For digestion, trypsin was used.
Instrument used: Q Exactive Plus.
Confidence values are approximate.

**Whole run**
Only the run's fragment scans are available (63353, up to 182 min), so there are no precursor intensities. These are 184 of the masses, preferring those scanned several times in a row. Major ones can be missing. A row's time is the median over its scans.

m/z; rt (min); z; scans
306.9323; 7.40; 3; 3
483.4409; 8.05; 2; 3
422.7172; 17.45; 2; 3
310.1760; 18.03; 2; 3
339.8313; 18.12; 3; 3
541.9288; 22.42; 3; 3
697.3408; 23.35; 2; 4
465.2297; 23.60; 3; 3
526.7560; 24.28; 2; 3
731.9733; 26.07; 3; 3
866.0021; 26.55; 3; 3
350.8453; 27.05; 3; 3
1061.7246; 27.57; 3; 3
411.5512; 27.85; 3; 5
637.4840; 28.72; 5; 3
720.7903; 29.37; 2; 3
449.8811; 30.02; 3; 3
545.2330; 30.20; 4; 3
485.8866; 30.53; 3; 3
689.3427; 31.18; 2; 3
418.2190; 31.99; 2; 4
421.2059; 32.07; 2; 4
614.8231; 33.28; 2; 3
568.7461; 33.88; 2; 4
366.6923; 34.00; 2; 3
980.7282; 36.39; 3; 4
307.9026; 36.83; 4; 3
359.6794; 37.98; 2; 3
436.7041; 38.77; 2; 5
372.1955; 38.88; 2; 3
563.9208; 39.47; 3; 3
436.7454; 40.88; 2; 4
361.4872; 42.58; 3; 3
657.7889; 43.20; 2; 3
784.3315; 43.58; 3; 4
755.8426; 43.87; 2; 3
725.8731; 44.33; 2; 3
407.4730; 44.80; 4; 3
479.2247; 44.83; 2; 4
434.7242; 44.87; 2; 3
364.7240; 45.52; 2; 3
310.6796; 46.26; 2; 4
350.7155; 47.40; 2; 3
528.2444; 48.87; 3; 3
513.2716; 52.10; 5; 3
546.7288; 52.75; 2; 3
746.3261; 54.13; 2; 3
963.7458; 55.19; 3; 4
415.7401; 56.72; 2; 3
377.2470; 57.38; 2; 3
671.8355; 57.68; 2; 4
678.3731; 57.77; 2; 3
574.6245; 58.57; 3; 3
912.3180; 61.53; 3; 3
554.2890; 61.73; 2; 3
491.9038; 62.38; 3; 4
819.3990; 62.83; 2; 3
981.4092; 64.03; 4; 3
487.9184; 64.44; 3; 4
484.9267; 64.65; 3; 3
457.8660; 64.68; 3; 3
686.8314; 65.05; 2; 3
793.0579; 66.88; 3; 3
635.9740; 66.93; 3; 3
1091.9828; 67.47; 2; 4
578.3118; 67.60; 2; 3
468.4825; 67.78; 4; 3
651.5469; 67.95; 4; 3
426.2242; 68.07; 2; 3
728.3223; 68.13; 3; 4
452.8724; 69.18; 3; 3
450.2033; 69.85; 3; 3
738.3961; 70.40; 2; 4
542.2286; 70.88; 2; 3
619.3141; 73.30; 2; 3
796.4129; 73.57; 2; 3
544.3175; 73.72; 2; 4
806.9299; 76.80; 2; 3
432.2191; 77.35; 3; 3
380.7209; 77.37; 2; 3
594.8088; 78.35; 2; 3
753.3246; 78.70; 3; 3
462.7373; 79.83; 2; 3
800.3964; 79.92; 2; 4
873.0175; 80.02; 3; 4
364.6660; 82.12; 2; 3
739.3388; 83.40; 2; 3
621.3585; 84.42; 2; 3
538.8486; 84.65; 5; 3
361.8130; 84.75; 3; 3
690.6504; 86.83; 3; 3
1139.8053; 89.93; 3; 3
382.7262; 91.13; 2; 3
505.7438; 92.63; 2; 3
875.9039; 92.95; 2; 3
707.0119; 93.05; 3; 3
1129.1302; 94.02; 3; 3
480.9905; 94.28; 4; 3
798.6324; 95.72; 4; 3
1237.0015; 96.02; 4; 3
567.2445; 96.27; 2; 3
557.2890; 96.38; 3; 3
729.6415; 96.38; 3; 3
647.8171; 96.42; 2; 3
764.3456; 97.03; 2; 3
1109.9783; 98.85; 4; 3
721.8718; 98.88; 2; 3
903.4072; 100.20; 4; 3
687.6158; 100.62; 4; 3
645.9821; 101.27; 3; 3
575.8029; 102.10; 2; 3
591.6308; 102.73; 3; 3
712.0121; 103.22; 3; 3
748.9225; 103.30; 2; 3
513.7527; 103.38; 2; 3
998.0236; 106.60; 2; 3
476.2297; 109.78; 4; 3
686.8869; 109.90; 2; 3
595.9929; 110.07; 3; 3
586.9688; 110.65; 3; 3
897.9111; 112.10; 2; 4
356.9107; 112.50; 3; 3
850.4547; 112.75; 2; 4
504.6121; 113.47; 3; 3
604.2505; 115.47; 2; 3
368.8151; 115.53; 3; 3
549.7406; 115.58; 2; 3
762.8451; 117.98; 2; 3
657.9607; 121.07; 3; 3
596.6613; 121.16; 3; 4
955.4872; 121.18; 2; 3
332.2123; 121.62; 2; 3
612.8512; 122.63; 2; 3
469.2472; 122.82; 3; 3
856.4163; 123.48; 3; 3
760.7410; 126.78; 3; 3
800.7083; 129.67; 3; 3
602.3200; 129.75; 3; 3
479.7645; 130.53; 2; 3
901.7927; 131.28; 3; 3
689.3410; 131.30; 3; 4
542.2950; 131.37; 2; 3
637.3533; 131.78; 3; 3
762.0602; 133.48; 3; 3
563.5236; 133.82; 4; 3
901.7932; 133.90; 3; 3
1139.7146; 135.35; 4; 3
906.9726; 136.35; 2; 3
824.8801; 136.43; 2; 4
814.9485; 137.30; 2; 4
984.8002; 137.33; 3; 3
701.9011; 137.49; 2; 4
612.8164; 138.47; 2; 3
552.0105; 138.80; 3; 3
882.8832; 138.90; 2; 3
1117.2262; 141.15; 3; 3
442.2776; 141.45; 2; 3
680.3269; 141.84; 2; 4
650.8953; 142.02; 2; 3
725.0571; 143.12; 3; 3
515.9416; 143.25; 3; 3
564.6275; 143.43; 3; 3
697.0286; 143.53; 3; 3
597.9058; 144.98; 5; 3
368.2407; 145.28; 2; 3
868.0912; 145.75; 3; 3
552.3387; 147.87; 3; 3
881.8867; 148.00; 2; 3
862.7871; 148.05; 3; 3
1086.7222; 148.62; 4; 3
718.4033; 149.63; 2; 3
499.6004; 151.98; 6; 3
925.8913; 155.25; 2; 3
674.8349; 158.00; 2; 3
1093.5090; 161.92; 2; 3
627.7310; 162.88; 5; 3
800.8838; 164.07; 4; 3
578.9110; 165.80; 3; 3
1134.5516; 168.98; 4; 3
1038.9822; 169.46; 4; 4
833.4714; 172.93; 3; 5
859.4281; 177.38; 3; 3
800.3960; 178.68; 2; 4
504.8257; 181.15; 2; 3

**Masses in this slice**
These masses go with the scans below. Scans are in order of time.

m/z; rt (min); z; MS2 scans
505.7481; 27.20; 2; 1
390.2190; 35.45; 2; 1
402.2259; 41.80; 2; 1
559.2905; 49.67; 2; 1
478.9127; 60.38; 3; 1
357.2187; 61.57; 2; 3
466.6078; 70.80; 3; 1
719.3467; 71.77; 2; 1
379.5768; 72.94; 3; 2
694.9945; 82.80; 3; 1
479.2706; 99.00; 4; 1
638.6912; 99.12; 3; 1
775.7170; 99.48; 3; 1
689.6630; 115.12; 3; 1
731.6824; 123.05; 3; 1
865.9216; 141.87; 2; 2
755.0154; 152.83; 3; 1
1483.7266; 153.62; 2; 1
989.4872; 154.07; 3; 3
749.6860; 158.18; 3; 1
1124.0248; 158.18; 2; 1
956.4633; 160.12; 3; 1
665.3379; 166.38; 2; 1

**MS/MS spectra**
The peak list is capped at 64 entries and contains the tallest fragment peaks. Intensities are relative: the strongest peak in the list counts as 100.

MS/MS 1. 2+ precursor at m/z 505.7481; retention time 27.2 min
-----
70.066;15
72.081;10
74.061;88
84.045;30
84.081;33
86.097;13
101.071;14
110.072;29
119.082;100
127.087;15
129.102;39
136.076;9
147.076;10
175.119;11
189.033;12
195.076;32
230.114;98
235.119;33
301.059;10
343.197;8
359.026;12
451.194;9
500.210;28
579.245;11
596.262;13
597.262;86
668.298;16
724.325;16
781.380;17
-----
Suggested sequence: TQLAPHSEQ (high)
Fragment matches: imm. P 70.066, a1 74.061, imm. E-H2O 84.045, imm. L/I 86.097, imm. Q 101.071, imm. H 110.072, y1 147.076, b2 230.114, int(PH) 235.119, b3 343.197, int(PHSE) 451.194, y4 500.210, y5 597.262, y6 668.298, y7 781.380

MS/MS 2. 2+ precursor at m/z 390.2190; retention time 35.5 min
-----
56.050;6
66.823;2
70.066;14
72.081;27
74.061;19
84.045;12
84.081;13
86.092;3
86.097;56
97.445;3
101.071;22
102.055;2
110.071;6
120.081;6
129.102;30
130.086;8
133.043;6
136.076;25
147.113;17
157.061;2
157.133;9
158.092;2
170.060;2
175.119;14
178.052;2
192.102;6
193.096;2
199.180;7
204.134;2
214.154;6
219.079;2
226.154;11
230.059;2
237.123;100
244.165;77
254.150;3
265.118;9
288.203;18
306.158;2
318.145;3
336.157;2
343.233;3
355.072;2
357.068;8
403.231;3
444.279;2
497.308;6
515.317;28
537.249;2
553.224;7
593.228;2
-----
Suggested sequence: TYATVPK (high)
Fragment matches: imm. P 70.066, imm. V 72.081, a1 74.061, imm. K-NH3 84.081, y1-H2O 129.102, y1-NH3 130.086, imm. Y 136.076, y1 147.113, y2-H2O 226.154, a2 237.123, y2 244.165, b2 265.118, b3-H2O 318.145, b3 336.157, y3 343.233, y4 444.279, y5-H2O 497.308, y5 515.317

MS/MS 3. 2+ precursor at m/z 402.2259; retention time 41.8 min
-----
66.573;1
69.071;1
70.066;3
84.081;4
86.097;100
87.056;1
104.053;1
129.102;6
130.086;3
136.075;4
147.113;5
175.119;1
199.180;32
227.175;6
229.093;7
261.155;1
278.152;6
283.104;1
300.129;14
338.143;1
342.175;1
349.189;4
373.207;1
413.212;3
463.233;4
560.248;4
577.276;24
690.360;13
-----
Suggested sequence: LLNNAMK (high)
Fragment matches: imm. K-NH3 84.081, imm. L/I 86.097, imm. N 87.056, imm. M 104.053, y1-H2O 129.102, y1-NH3 130.086, y1 147.113, a2 199.180, b2 227.175, int(NN) 229.093, y2 278.152, int(NNA) 300.129, int(LNN) 342.175, y3 349.189, int(LNNA) 413.212, y4 463.233, y5-NH3 560.248, y5 577.276, y6 690.360

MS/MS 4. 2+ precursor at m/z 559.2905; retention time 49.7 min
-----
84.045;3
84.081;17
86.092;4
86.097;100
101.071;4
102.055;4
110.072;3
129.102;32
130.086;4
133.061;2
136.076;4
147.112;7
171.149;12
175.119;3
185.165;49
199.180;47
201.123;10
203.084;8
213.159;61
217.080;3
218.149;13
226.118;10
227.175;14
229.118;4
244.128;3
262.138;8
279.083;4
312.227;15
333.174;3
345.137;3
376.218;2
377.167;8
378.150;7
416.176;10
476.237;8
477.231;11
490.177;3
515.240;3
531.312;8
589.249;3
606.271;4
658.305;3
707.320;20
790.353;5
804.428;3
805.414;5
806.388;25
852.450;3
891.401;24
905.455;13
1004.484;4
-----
Suggested sequence: LLTDQAVDKD (high)
Fragment matches: imm. Q-NH3 84.045, imm. K-NH3 84.081, imm. L/I 86.097, imm. Q 101.071, a2 199.180, b2 227.175, y2-H2O 244.128, y2 262.138, int(TDQ) 345.137, y3 377.167, int(TDQA) 416.176, y4 476.237, y6-NH3 658.305, y7 790.353, y8 891.401, y9 1004.484

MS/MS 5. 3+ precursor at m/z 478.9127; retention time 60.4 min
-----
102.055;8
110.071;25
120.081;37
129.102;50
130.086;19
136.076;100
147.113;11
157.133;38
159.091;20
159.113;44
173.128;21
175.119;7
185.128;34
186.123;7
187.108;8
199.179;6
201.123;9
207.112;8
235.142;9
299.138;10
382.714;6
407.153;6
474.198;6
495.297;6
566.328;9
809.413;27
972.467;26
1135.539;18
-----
Suggested sequence: ISVYYNEAYGKK (high)
Fragment matches: imm. E 102.055, y1-H2O 129.102, y1-NH3 130.086, imm. Y 136.076, y1 147.113, int(SV-CO) 159.113, a2 173.128, int(GK) 186.123, int(SV) 187.108, b2 201.123, int(YNE) 407.153, y5 566.328, y7 809.413, y8 972.467, y9 1135.539

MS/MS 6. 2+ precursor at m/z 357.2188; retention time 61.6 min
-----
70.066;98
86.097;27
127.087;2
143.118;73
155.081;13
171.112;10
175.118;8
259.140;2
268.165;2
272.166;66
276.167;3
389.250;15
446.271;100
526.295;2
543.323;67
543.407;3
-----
Suggested sequence: GLPGLTR (high)
Fragment matches: imm. P 70.066, imm. L/I 86.097, int(PG-CO) 127.087, a2 143.118, int(PG) 155.081, b2 171.112, y1 175.118, y2-NH3 259.140, b3 268.165, y5++ 272.166, y2 276.167, y3 389.250, y4 446.271, y5-NH3 526.295, y5 543.323

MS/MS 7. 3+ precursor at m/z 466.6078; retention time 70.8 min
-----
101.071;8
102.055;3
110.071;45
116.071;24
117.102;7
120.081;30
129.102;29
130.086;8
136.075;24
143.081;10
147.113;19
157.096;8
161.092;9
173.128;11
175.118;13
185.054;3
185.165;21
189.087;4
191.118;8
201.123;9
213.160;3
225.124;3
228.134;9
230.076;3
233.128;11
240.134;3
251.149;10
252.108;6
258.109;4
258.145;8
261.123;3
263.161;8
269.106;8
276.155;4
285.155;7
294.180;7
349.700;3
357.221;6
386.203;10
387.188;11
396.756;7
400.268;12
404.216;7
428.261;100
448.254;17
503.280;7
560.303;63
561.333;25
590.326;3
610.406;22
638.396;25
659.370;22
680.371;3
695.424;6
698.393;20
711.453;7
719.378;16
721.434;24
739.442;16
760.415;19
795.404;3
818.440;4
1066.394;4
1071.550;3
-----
Suggested sequence: RSLAPLTVGVQEK (high)
Fragment matches: imm. Q 101.071, imm. E 102.055, y1-H2O 129.102, y1-NH3 130.086, y1 147.113, int(VG) 157.096, int(SL-CO) 173.128, int(SL) 201.123, int(VQ) 228.134, int(QE) 258.109, y2-H2O 258.145, b5++ 263.161, y2 276.155, int(GVQ) 285.155, b3 357.221, y3-H2O 386.203, y3-NH3 387.188, a4 400.268, y3 404.216, b4 428.261, y4 503.280, y5 560.303, a6 610.406, b6 638.396, y6 659.370, a7 711.453, b7-H2O 721.434, b7 739.442, y7 760.415

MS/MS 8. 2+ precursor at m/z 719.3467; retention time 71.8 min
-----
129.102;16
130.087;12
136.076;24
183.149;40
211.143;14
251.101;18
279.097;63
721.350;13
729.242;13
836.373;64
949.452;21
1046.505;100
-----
Suggested sequence: YDIPLDSNTNASK (fairly high)
Fragment matches: y1-H2O 129.102, y1-NH3 130.087, imm. Y 136.076, int(IP-CO) 183.149, int(IP) 211.143, a2 251.101, b2 279.097, y7 721.350, y8 836.373, y9 949.452, y10 1046.505

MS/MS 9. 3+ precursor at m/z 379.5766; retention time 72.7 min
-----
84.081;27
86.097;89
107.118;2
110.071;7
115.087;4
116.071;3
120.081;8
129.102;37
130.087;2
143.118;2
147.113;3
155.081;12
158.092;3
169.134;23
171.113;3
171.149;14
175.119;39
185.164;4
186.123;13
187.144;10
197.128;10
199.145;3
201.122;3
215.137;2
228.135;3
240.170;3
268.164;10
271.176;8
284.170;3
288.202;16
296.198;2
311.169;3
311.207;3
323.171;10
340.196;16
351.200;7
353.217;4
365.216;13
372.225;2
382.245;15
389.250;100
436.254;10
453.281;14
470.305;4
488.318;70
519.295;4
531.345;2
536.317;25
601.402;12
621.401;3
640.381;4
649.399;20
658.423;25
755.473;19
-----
Suggested sequence: GKPVPGLVTLR (high)
Fragment matches: imm. K-NH3 84.081, imm. L/I 86.097, int(GL-CO) 143.118, int(PG) 155.081, y1-NH3 158.092, int(PV-CO) 169.134, int(GL) 171.113, y1 175.119, b2 186.123, int(TL-CO) 187.144, int(PV) 197.128, int(VT) 201.122, int(TL) 215.137, int(PGL) 268.164, y2-NH3 271.176, y2 288.202, int(PVPG) 351.200, b4-NH3 365.216, y3-NH3 372.225, b4 382.245, y3 389.250, y4-H2O 470.305, y4 488.318, b6-NH3 519.295, y10-H2O++ 531.345, b6 536.317, y5 601.402, b7 649.399, y6 658.423, y7 755.473

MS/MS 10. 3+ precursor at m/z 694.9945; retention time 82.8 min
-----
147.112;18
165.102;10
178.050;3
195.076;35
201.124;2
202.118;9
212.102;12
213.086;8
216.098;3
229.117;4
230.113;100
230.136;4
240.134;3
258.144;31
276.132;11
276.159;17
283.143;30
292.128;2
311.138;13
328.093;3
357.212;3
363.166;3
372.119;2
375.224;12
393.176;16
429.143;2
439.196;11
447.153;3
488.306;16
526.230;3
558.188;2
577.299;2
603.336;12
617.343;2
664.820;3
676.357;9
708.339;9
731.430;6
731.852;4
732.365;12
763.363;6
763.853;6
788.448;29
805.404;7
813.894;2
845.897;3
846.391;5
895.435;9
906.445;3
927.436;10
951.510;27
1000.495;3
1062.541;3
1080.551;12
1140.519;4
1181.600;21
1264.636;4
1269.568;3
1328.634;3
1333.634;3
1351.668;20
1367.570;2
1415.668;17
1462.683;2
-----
Suggested sequence: TQYFQSM(ox)TEYGKDLVEK (high)
Fragment matches: y1 147.112, int(DL-CO) 201.124, a2 202.118, b2-H2O 212.102, b2-NH3 213.086, int(QS) 216.098, int(DL) 229.117, b2 230.113, y2-H2O 258.144, int(FQ) 276.132, y2 276.159, int(YF-CO) 283.143, int(QY) 292.128, int(YF) 311.138, y3-H2O 357.212, int(FQS) 363.166, y3 375.224, b3 393.176, int(QYF) 439.196, y4 488.306, int(YFQS) 526.230, y5 603.336, y11++ 664.820, y12++ 708.339, y6 731.430, y13-H2O++ 763.363, y13-NH3++ 763.853, y7 788.448, y14++ 845.897, y15-CH4SO++ 895.435, y15++ 927.436, y8 951.510, y9-H2O 1062.541, y9 1080.551, y10 1181.600, y11-CH4SO 1264.636, y11 1328.634, y12-CH4SO 1351.668, y12 1415.668

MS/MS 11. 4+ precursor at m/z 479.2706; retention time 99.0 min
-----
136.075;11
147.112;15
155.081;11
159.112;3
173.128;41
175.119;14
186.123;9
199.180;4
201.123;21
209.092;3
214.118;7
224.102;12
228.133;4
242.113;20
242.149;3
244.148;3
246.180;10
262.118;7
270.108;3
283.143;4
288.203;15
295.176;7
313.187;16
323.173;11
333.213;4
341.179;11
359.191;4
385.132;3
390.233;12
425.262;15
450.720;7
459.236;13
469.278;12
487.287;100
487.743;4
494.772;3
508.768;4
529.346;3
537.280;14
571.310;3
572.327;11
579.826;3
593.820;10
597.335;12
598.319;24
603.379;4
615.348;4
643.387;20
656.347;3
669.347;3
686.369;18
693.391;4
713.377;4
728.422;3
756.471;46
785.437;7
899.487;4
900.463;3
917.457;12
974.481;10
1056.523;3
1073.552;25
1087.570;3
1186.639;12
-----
Suggested sequence: KVHQYFNVGLIQPGSVK (high)
Fragment matches: imm. Y 136.075, y1 147.112, int(PG) 155.081, int(NV-CO) 186.123, int(NV) 214.118, int(PGS-H2O) 224.102, int(PGS) 242.113, int(IQ) 242.149, y5++ 244.148, y2 246.180, int(FN) 262.118, y3 333.213, int(PGSV) 341.179, y4 390.233, b7-NH3++ 450.720, b7++ 459.236, y5-H2O 469.278, y5 487.287, b8++ 508.768, b9++ 537.280, b10++ 593.820, y6-H2O 597.335, y6-NH3 598.319, y6 615.348, b5 656.347, y7 728.422, b7 917.457, b9-NH3 1056.523, b9 1073.552, b10 1186.639

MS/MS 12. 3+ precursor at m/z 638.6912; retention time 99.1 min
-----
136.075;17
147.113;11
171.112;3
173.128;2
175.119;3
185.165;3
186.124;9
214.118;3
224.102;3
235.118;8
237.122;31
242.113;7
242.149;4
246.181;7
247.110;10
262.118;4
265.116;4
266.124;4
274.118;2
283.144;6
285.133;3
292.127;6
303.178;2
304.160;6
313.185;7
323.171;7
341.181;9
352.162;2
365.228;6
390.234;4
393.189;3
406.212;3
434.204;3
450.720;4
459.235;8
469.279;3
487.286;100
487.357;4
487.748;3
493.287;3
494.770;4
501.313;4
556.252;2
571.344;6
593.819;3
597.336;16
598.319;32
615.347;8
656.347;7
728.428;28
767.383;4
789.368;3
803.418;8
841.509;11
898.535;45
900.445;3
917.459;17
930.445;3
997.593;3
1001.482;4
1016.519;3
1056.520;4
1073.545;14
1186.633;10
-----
Same neutral mass as scan 11, in a different charge state and at about the same time. Recurring here: scan 11's b10, b10++, y1, y2, y4, y5, y6 and y7.
Suggested sequence: KVHQYFNVGLIQPGSVK (high)
Fragment matches: imm. Y 136.075, y1 147.113, int(GL) 171.112, int(NV-CO) 186.124, int(NV) 214.118, int(PGS-H2O) 224.102, int(PGS) 242.113, int(IQ) 242.149, y2 246.181, int(FN) 262.118, int(HQ) 266.124, int(QY) 292.127, int(PGSV) 341.181, b3 365.228, y4 390.234, b7-NH3++ 450.720, b7++ 459.235, y5-H2O 469.279, y5 487.286, b4 493.287, b10++ 593.819, y6-H2O 597.336, y6-NH3 598.319, y6 615.347, b5 656.347, y7 728.428, b6 803.418, y8 841.509, y9 898.535, b7 917.459, y10 997.593, b8 1016.519, b9-NH3 1056.520, b9 1073.545, b10 1186.633

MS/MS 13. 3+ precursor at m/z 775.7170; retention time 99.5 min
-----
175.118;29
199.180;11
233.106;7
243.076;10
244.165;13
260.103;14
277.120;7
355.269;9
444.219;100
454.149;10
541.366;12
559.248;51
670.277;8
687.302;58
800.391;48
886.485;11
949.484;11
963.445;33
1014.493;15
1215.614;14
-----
Suggested sequence: KLISVDTEQSNFYLQN(deam)GPDR (high)
Fragment matches: y1 175.118, b3 355.269, y4 444.219, b5 541.366, y5 559.248, y6-NH3 670.277, y6 687.302, y7 800.391, b8 886.485, y8 963.445, b11 1215.614

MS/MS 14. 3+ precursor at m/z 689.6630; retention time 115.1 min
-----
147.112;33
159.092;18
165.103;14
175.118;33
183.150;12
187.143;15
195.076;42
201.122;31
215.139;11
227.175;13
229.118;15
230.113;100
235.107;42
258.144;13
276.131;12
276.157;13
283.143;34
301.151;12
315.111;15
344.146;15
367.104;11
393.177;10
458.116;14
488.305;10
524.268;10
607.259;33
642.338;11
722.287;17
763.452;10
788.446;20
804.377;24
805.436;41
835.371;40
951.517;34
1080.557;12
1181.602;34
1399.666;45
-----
Against scan 10, this peptide measures about 15.99 Da lighter. Shared peaks include that scan's b3, y1, y2, y4, y7, y8, y9 and y10. Moved by the same mass: that scan's y12 to 1399.666.
Suggested sequence: TQYFQSMTEYGKDLVEK (high)
Fragment matches: y1 147.112, b2 230.113, y2-H2O 258.144, y2 276.157, int(GKD) 301.151, b3 393.177, y4 488.305, y7 788.446, y8 951.517, y9 1080.557, y10 1181.602, y12 1399.666

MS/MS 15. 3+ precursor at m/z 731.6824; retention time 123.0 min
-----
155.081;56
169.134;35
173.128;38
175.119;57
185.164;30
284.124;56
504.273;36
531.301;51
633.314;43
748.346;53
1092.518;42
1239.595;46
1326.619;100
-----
Suggested sequence: ATELDISHSFSGSLDELSER (fairly high)
Fragment matches: b2-H2O 155.081, y1 175.119, b3-H2O 284.124, y4 504.273, y5 633.314, y6 748.346, y10 1092.518, y11 1239.595, y12 1326.619

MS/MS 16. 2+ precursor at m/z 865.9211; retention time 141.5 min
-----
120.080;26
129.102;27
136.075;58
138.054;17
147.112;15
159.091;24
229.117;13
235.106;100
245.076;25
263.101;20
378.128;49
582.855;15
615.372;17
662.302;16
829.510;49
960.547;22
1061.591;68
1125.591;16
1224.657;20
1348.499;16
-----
Suggested sequence: DFDEYTMTIQQVIK (high)
Fragment matches: imm. F 120.080, y1-H2O 129.102, imm. Y 136.075, y1 147.112, a2 235.106, int(DE) 245.076, b2 263.101, b3 378.128, y5 615.372, y7 829.510, y8 960.547, y9 1061.591, y10 1224.657

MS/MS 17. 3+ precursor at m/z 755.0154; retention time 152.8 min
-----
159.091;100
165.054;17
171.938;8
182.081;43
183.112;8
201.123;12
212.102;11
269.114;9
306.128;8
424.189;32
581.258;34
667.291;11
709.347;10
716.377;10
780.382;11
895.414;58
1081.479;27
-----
Suggested sequence: YLM(ox)WGLSSDLWGEKPNTSY (high)
Fragment matches: imm. W 159.091, y1 182.081, int(LS-H2O) 183.112, int(LS) 201.123, int(PN) 212.102, y2 269.114, b3 424.189, y5 581.258, b5 667.291, y6 709.347, b6-CH4SO 716.377, b6 780.382, y8 895.414, y9 1081.479

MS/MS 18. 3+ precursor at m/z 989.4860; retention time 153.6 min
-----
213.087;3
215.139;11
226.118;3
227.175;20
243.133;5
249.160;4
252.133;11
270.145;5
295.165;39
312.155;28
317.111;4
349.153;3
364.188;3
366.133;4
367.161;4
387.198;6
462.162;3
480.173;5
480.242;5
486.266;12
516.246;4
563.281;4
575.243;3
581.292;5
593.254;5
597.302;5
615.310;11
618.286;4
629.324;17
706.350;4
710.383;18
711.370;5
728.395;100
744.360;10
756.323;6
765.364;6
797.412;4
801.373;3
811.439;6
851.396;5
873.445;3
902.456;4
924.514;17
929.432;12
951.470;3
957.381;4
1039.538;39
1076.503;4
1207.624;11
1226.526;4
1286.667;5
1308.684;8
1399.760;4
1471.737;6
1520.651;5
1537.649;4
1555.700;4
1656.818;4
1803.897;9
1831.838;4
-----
Suggested sequence: IEGSNKVPVDPATYGQFYGGDSYIILY (fairly high)
Fragment matches: int(DP) 213.087, a2 215.139, int(II) 227.175, b2 243.133, int(PAT-H2O) 252.133, int(PAT) 270.145, y2 295.165, int(PVD) 312.155, int(GGDS) 317.111, int(YGQ) 349.153, int(SYI) 364.188, int(GSNK) 387.198, int(PVDPA) 480.242, int(PVDPAT) 581.292, int(PATYGQ) 618.286, b6 629.324, b7-H2O 710.383, b7-NH3 711.370, b7 728.395, b17++ 902.456, b9 924.514, b10 1039.538, b12 1207.624, b13 1308.684, b14 1471.737, b16 1656.818, b17 1803.897

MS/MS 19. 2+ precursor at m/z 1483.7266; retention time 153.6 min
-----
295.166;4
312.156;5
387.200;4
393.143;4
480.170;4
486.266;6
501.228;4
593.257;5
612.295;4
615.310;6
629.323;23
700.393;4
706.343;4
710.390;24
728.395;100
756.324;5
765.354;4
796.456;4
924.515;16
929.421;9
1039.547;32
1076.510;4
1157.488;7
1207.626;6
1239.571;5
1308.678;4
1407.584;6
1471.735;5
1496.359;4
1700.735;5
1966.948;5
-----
Same neutral mass as scan 18, in a different charge state and at about the same time. The peaks in common include scan 18's b6, b7, b9, b10, b12, b13, b14 and y2.
Suggested sequence: IEGSNKVPVDPATYGQFYGGDSYIILY (fairly high)
Fragment matches: y2 295.166, int(PVD) 312.156, int(GSNK) 387.200, b5 501.228, b6-NH3 612.295, b6 629.323, a7 700.393, b7-H2O 710.390, b7 728.395, b9 924.515, b10 1039.547, b12 1207.626, b13 1308.678, b14 1471.735, b18 1966.948

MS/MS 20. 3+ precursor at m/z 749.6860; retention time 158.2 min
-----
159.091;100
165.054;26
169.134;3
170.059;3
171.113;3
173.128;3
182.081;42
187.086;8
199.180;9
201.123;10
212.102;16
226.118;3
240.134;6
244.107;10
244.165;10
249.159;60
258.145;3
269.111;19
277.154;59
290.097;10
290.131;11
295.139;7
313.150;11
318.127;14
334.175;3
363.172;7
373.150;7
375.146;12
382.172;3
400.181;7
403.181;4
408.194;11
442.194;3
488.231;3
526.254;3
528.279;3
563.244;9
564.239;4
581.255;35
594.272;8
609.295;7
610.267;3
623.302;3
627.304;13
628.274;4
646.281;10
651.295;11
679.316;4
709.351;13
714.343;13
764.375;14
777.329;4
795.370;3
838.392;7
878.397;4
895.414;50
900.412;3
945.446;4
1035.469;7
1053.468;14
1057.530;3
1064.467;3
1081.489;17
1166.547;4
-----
Relative to scan 17, this peptide measures about 15.99 Da lighter. The peaks in common include that scan's y1, y2, y5, y6, y8 and y9. Moved by the same mass: that scan's b3 to 408.194, b5 to 651.295.
Suggested sequence: YLMWGLSSDLWGEKPNTSY (high)
Fragment matches: imm. W 159.091, int(GL) 171.113, int(LS-CO) 173.128, y1 182.081, int(LS) 201.123, int(PN) 212.102, int(EK-H2O) 240.134, int(WG) 244.107, a2 249.159, int(EK) 258.145, y2 269.111, b2 277.154, int(SSD) 290.097, int(MW-CO) 290.131, int(PNT-H2O) 295.139, int(PNT) 313.150, int(MW) 318.127, int(WGE) 373.150, int(MWG) 375.146, int(PNTS) 400.181, int(LSSD) 403.181, b3 408.194, int(LMWG) 488.231, y5-H2O 563.244, y5 581.255, b4 594.272, a5 623.302, b5 651.295, y6 709.351, b6 764.375, y7 838.392, y8 895.414, b9 1053.468, y9-NH3 1064.467, y9 1081.489, b10 1166.547

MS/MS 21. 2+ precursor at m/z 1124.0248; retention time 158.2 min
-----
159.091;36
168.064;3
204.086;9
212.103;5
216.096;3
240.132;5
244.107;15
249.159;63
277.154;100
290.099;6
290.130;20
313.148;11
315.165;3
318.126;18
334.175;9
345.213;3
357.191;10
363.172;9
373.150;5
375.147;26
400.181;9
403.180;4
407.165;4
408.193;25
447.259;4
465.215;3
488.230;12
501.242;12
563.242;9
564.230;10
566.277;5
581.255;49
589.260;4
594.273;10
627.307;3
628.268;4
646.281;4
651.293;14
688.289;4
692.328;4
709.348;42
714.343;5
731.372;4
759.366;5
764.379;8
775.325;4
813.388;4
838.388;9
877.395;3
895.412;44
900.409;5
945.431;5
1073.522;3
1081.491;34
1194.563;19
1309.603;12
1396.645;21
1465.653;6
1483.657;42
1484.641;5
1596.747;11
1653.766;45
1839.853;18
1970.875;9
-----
The same neutral mass as scan 20, at another charge and at about the same time. Shared peaks include that scan's b4, b5, b6, y5, y6, y7, y8 and y9.
Suggested sequence: YLMWGLSSDLWGEKPNTSY (high)
Fragment matches: imm. W 159.091, int(PN) 212.103, int(NT) 216.096, int(WG) 244.107, a2 249.159, b2 277.154, int(SSD) 290.099, int(MW-CO) 290.130, int(PNT) 313.148, int(GEK) 315.165, int(MW) 318.126, int(WGL) 357.191, int(WGE) 373.150, int(MWG) 375.147, int(PNTS) 400.181, int(LSSD) 403.180, b3 408.193, int(LMWG) 488.230, int(WGEK) 501.242, y5-H2O 563.242, y5-NH3 564.230, a4 566.277, y5 581.255, b4 594.273, b5 651.293, y6-NH3 692.328, y6 709.348, b6 764.379, y7 838.388, y8-H2O 877.395, y8 895.412, y9 1081.491, y10 1194.563, y11 1309.603, y12 1396.645, y13-H2O 1465.653, y13 1483.657, y14 1596.747, y15 1653.766, y16 1839.853, y17 1970.875

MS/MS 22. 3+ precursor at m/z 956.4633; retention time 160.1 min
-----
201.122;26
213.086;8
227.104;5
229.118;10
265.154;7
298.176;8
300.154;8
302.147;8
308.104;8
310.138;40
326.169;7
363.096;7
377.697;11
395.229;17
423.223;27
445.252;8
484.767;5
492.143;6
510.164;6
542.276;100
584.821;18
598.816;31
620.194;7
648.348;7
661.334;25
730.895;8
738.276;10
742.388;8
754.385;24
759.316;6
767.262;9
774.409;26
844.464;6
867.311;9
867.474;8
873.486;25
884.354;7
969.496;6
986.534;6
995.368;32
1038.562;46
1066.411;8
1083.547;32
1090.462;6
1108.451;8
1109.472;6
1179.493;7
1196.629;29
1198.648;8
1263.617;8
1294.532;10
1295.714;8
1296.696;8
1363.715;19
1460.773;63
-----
Suggested sequence: EVFC(cam)SDEQLADIPPDIPPHITDIVF (high)
Fragment matches: a2 201.122, b2 229.118, y2 265.154, int(LAD) 300.154, int(PPD) 310.138, int(DIP) 326.169, int(C(cam)SD) 363.096, int(DIPP) 423.223, int(IPPH) 445.252, int(FC(cam)SD) 510.164, int(PPHITD) 661.334, y13++ 730.895, b6 738.276, y7 844.464, b7 867.311, b8 995.368, y9 1038.562, b9-H2O 1090.462, b9 1108.451, b10 1179.493, b11 1294.532, y12 1363.715, y13 1460.773

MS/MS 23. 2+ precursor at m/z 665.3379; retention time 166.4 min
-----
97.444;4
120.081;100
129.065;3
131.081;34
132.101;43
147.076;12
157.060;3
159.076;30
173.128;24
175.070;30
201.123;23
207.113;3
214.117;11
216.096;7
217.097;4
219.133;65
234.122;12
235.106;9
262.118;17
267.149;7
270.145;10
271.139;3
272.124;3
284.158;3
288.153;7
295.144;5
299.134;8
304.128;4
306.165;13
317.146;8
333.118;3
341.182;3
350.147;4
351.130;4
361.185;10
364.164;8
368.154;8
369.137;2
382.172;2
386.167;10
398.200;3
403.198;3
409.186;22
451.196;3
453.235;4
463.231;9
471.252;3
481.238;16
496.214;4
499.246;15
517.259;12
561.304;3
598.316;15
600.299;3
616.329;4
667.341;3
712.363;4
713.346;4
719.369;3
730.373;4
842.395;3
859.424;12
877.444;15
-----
Suggested sequence: SAGTSLVNFFSSL (high)
Fragment matches: imm. F 120.081, int(AG) 129.065, a2 131.081, y1 132.101, int(SS-CO) 147.076, int(SS-H2O) 157.060, b2 159.076, int(SS) 175.070, y2-H2O 201.123, int(FS-CO) 207.113, int(VN) 214.117, b3 216.096, int(FS-H2O) 217.097, y2 219.133, int(NF-CO) 234.122, int(FS) 235.106, int(NF) 262.118, int(FF-CO) 267.149, y3-H2O 288.153, int(FF) 295.144, b4-H2O 299.134, y3 306.165, b4 317.146, int(VNF) 361.185, int(FFS-H2O) 364.164, int(FFS) 382.172, b5-H2O 386.167, int(NFF) 409.186, y4 453.235, int(NFFS) 496.214, b6-H2O 499.246, b6 517.259, b7-H2O 598.316, y5 600.299, b7 616.329, b8-H2O 712.363, b8-NH3 713.346, b8 730.373, b9-H2O 859.424, b9 877.444

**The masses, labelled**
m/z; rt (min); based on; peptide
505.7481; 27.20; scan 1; TQLAPHSEQ
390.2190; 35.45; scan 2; TYATVPK
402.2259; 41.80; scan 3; LLNNAMK
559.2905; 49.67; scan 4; LLTDQAVDKD
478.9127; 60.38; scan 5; ISVYYNEAYGKK
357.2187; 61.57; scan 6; GLPGLTR
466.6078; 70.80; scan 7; RSLAPLTVGVQEK
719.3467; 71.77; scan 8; YDIPLDSNTNASK
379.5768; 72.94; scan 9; GKPVPGLVTLR
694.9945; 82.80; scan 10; TQYFQSM(ox)TEYGKDLVEK
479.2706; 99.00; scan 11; KVHQYFNVGLIQPGSVK
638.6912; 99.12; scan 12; KVHQYFNVGLIQPGSVK
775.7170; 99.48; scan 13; KLISVDTEQSNFYLQN(deam)GPDR
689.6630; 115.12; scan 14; TQYFQSMTEYGKDLVEK
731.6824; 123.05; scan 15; ATELDISHSFSGSLDELSER
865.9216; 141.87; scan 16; DFDEYTMTIQQVIK
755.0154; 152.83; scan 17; YLM(ox)WGLSSDLWGEKPNTSY
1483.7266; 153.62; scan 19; IEGSNKVPVDPATYGQFYGGDSYIILY
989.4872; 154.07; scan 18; IEGSNKVPVDPATYGQFYGGDSYIILY
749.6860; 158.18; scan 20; YLMWGLSSDLWGEKPNTSY
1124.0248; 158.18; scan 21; YLMWGLSSDLWGEKPNTSY
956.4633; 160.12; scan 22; EVFC(cam)SDEQLADIPPDIPPHITDIVF
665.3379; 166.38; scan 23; SAGTSLVNFFSSL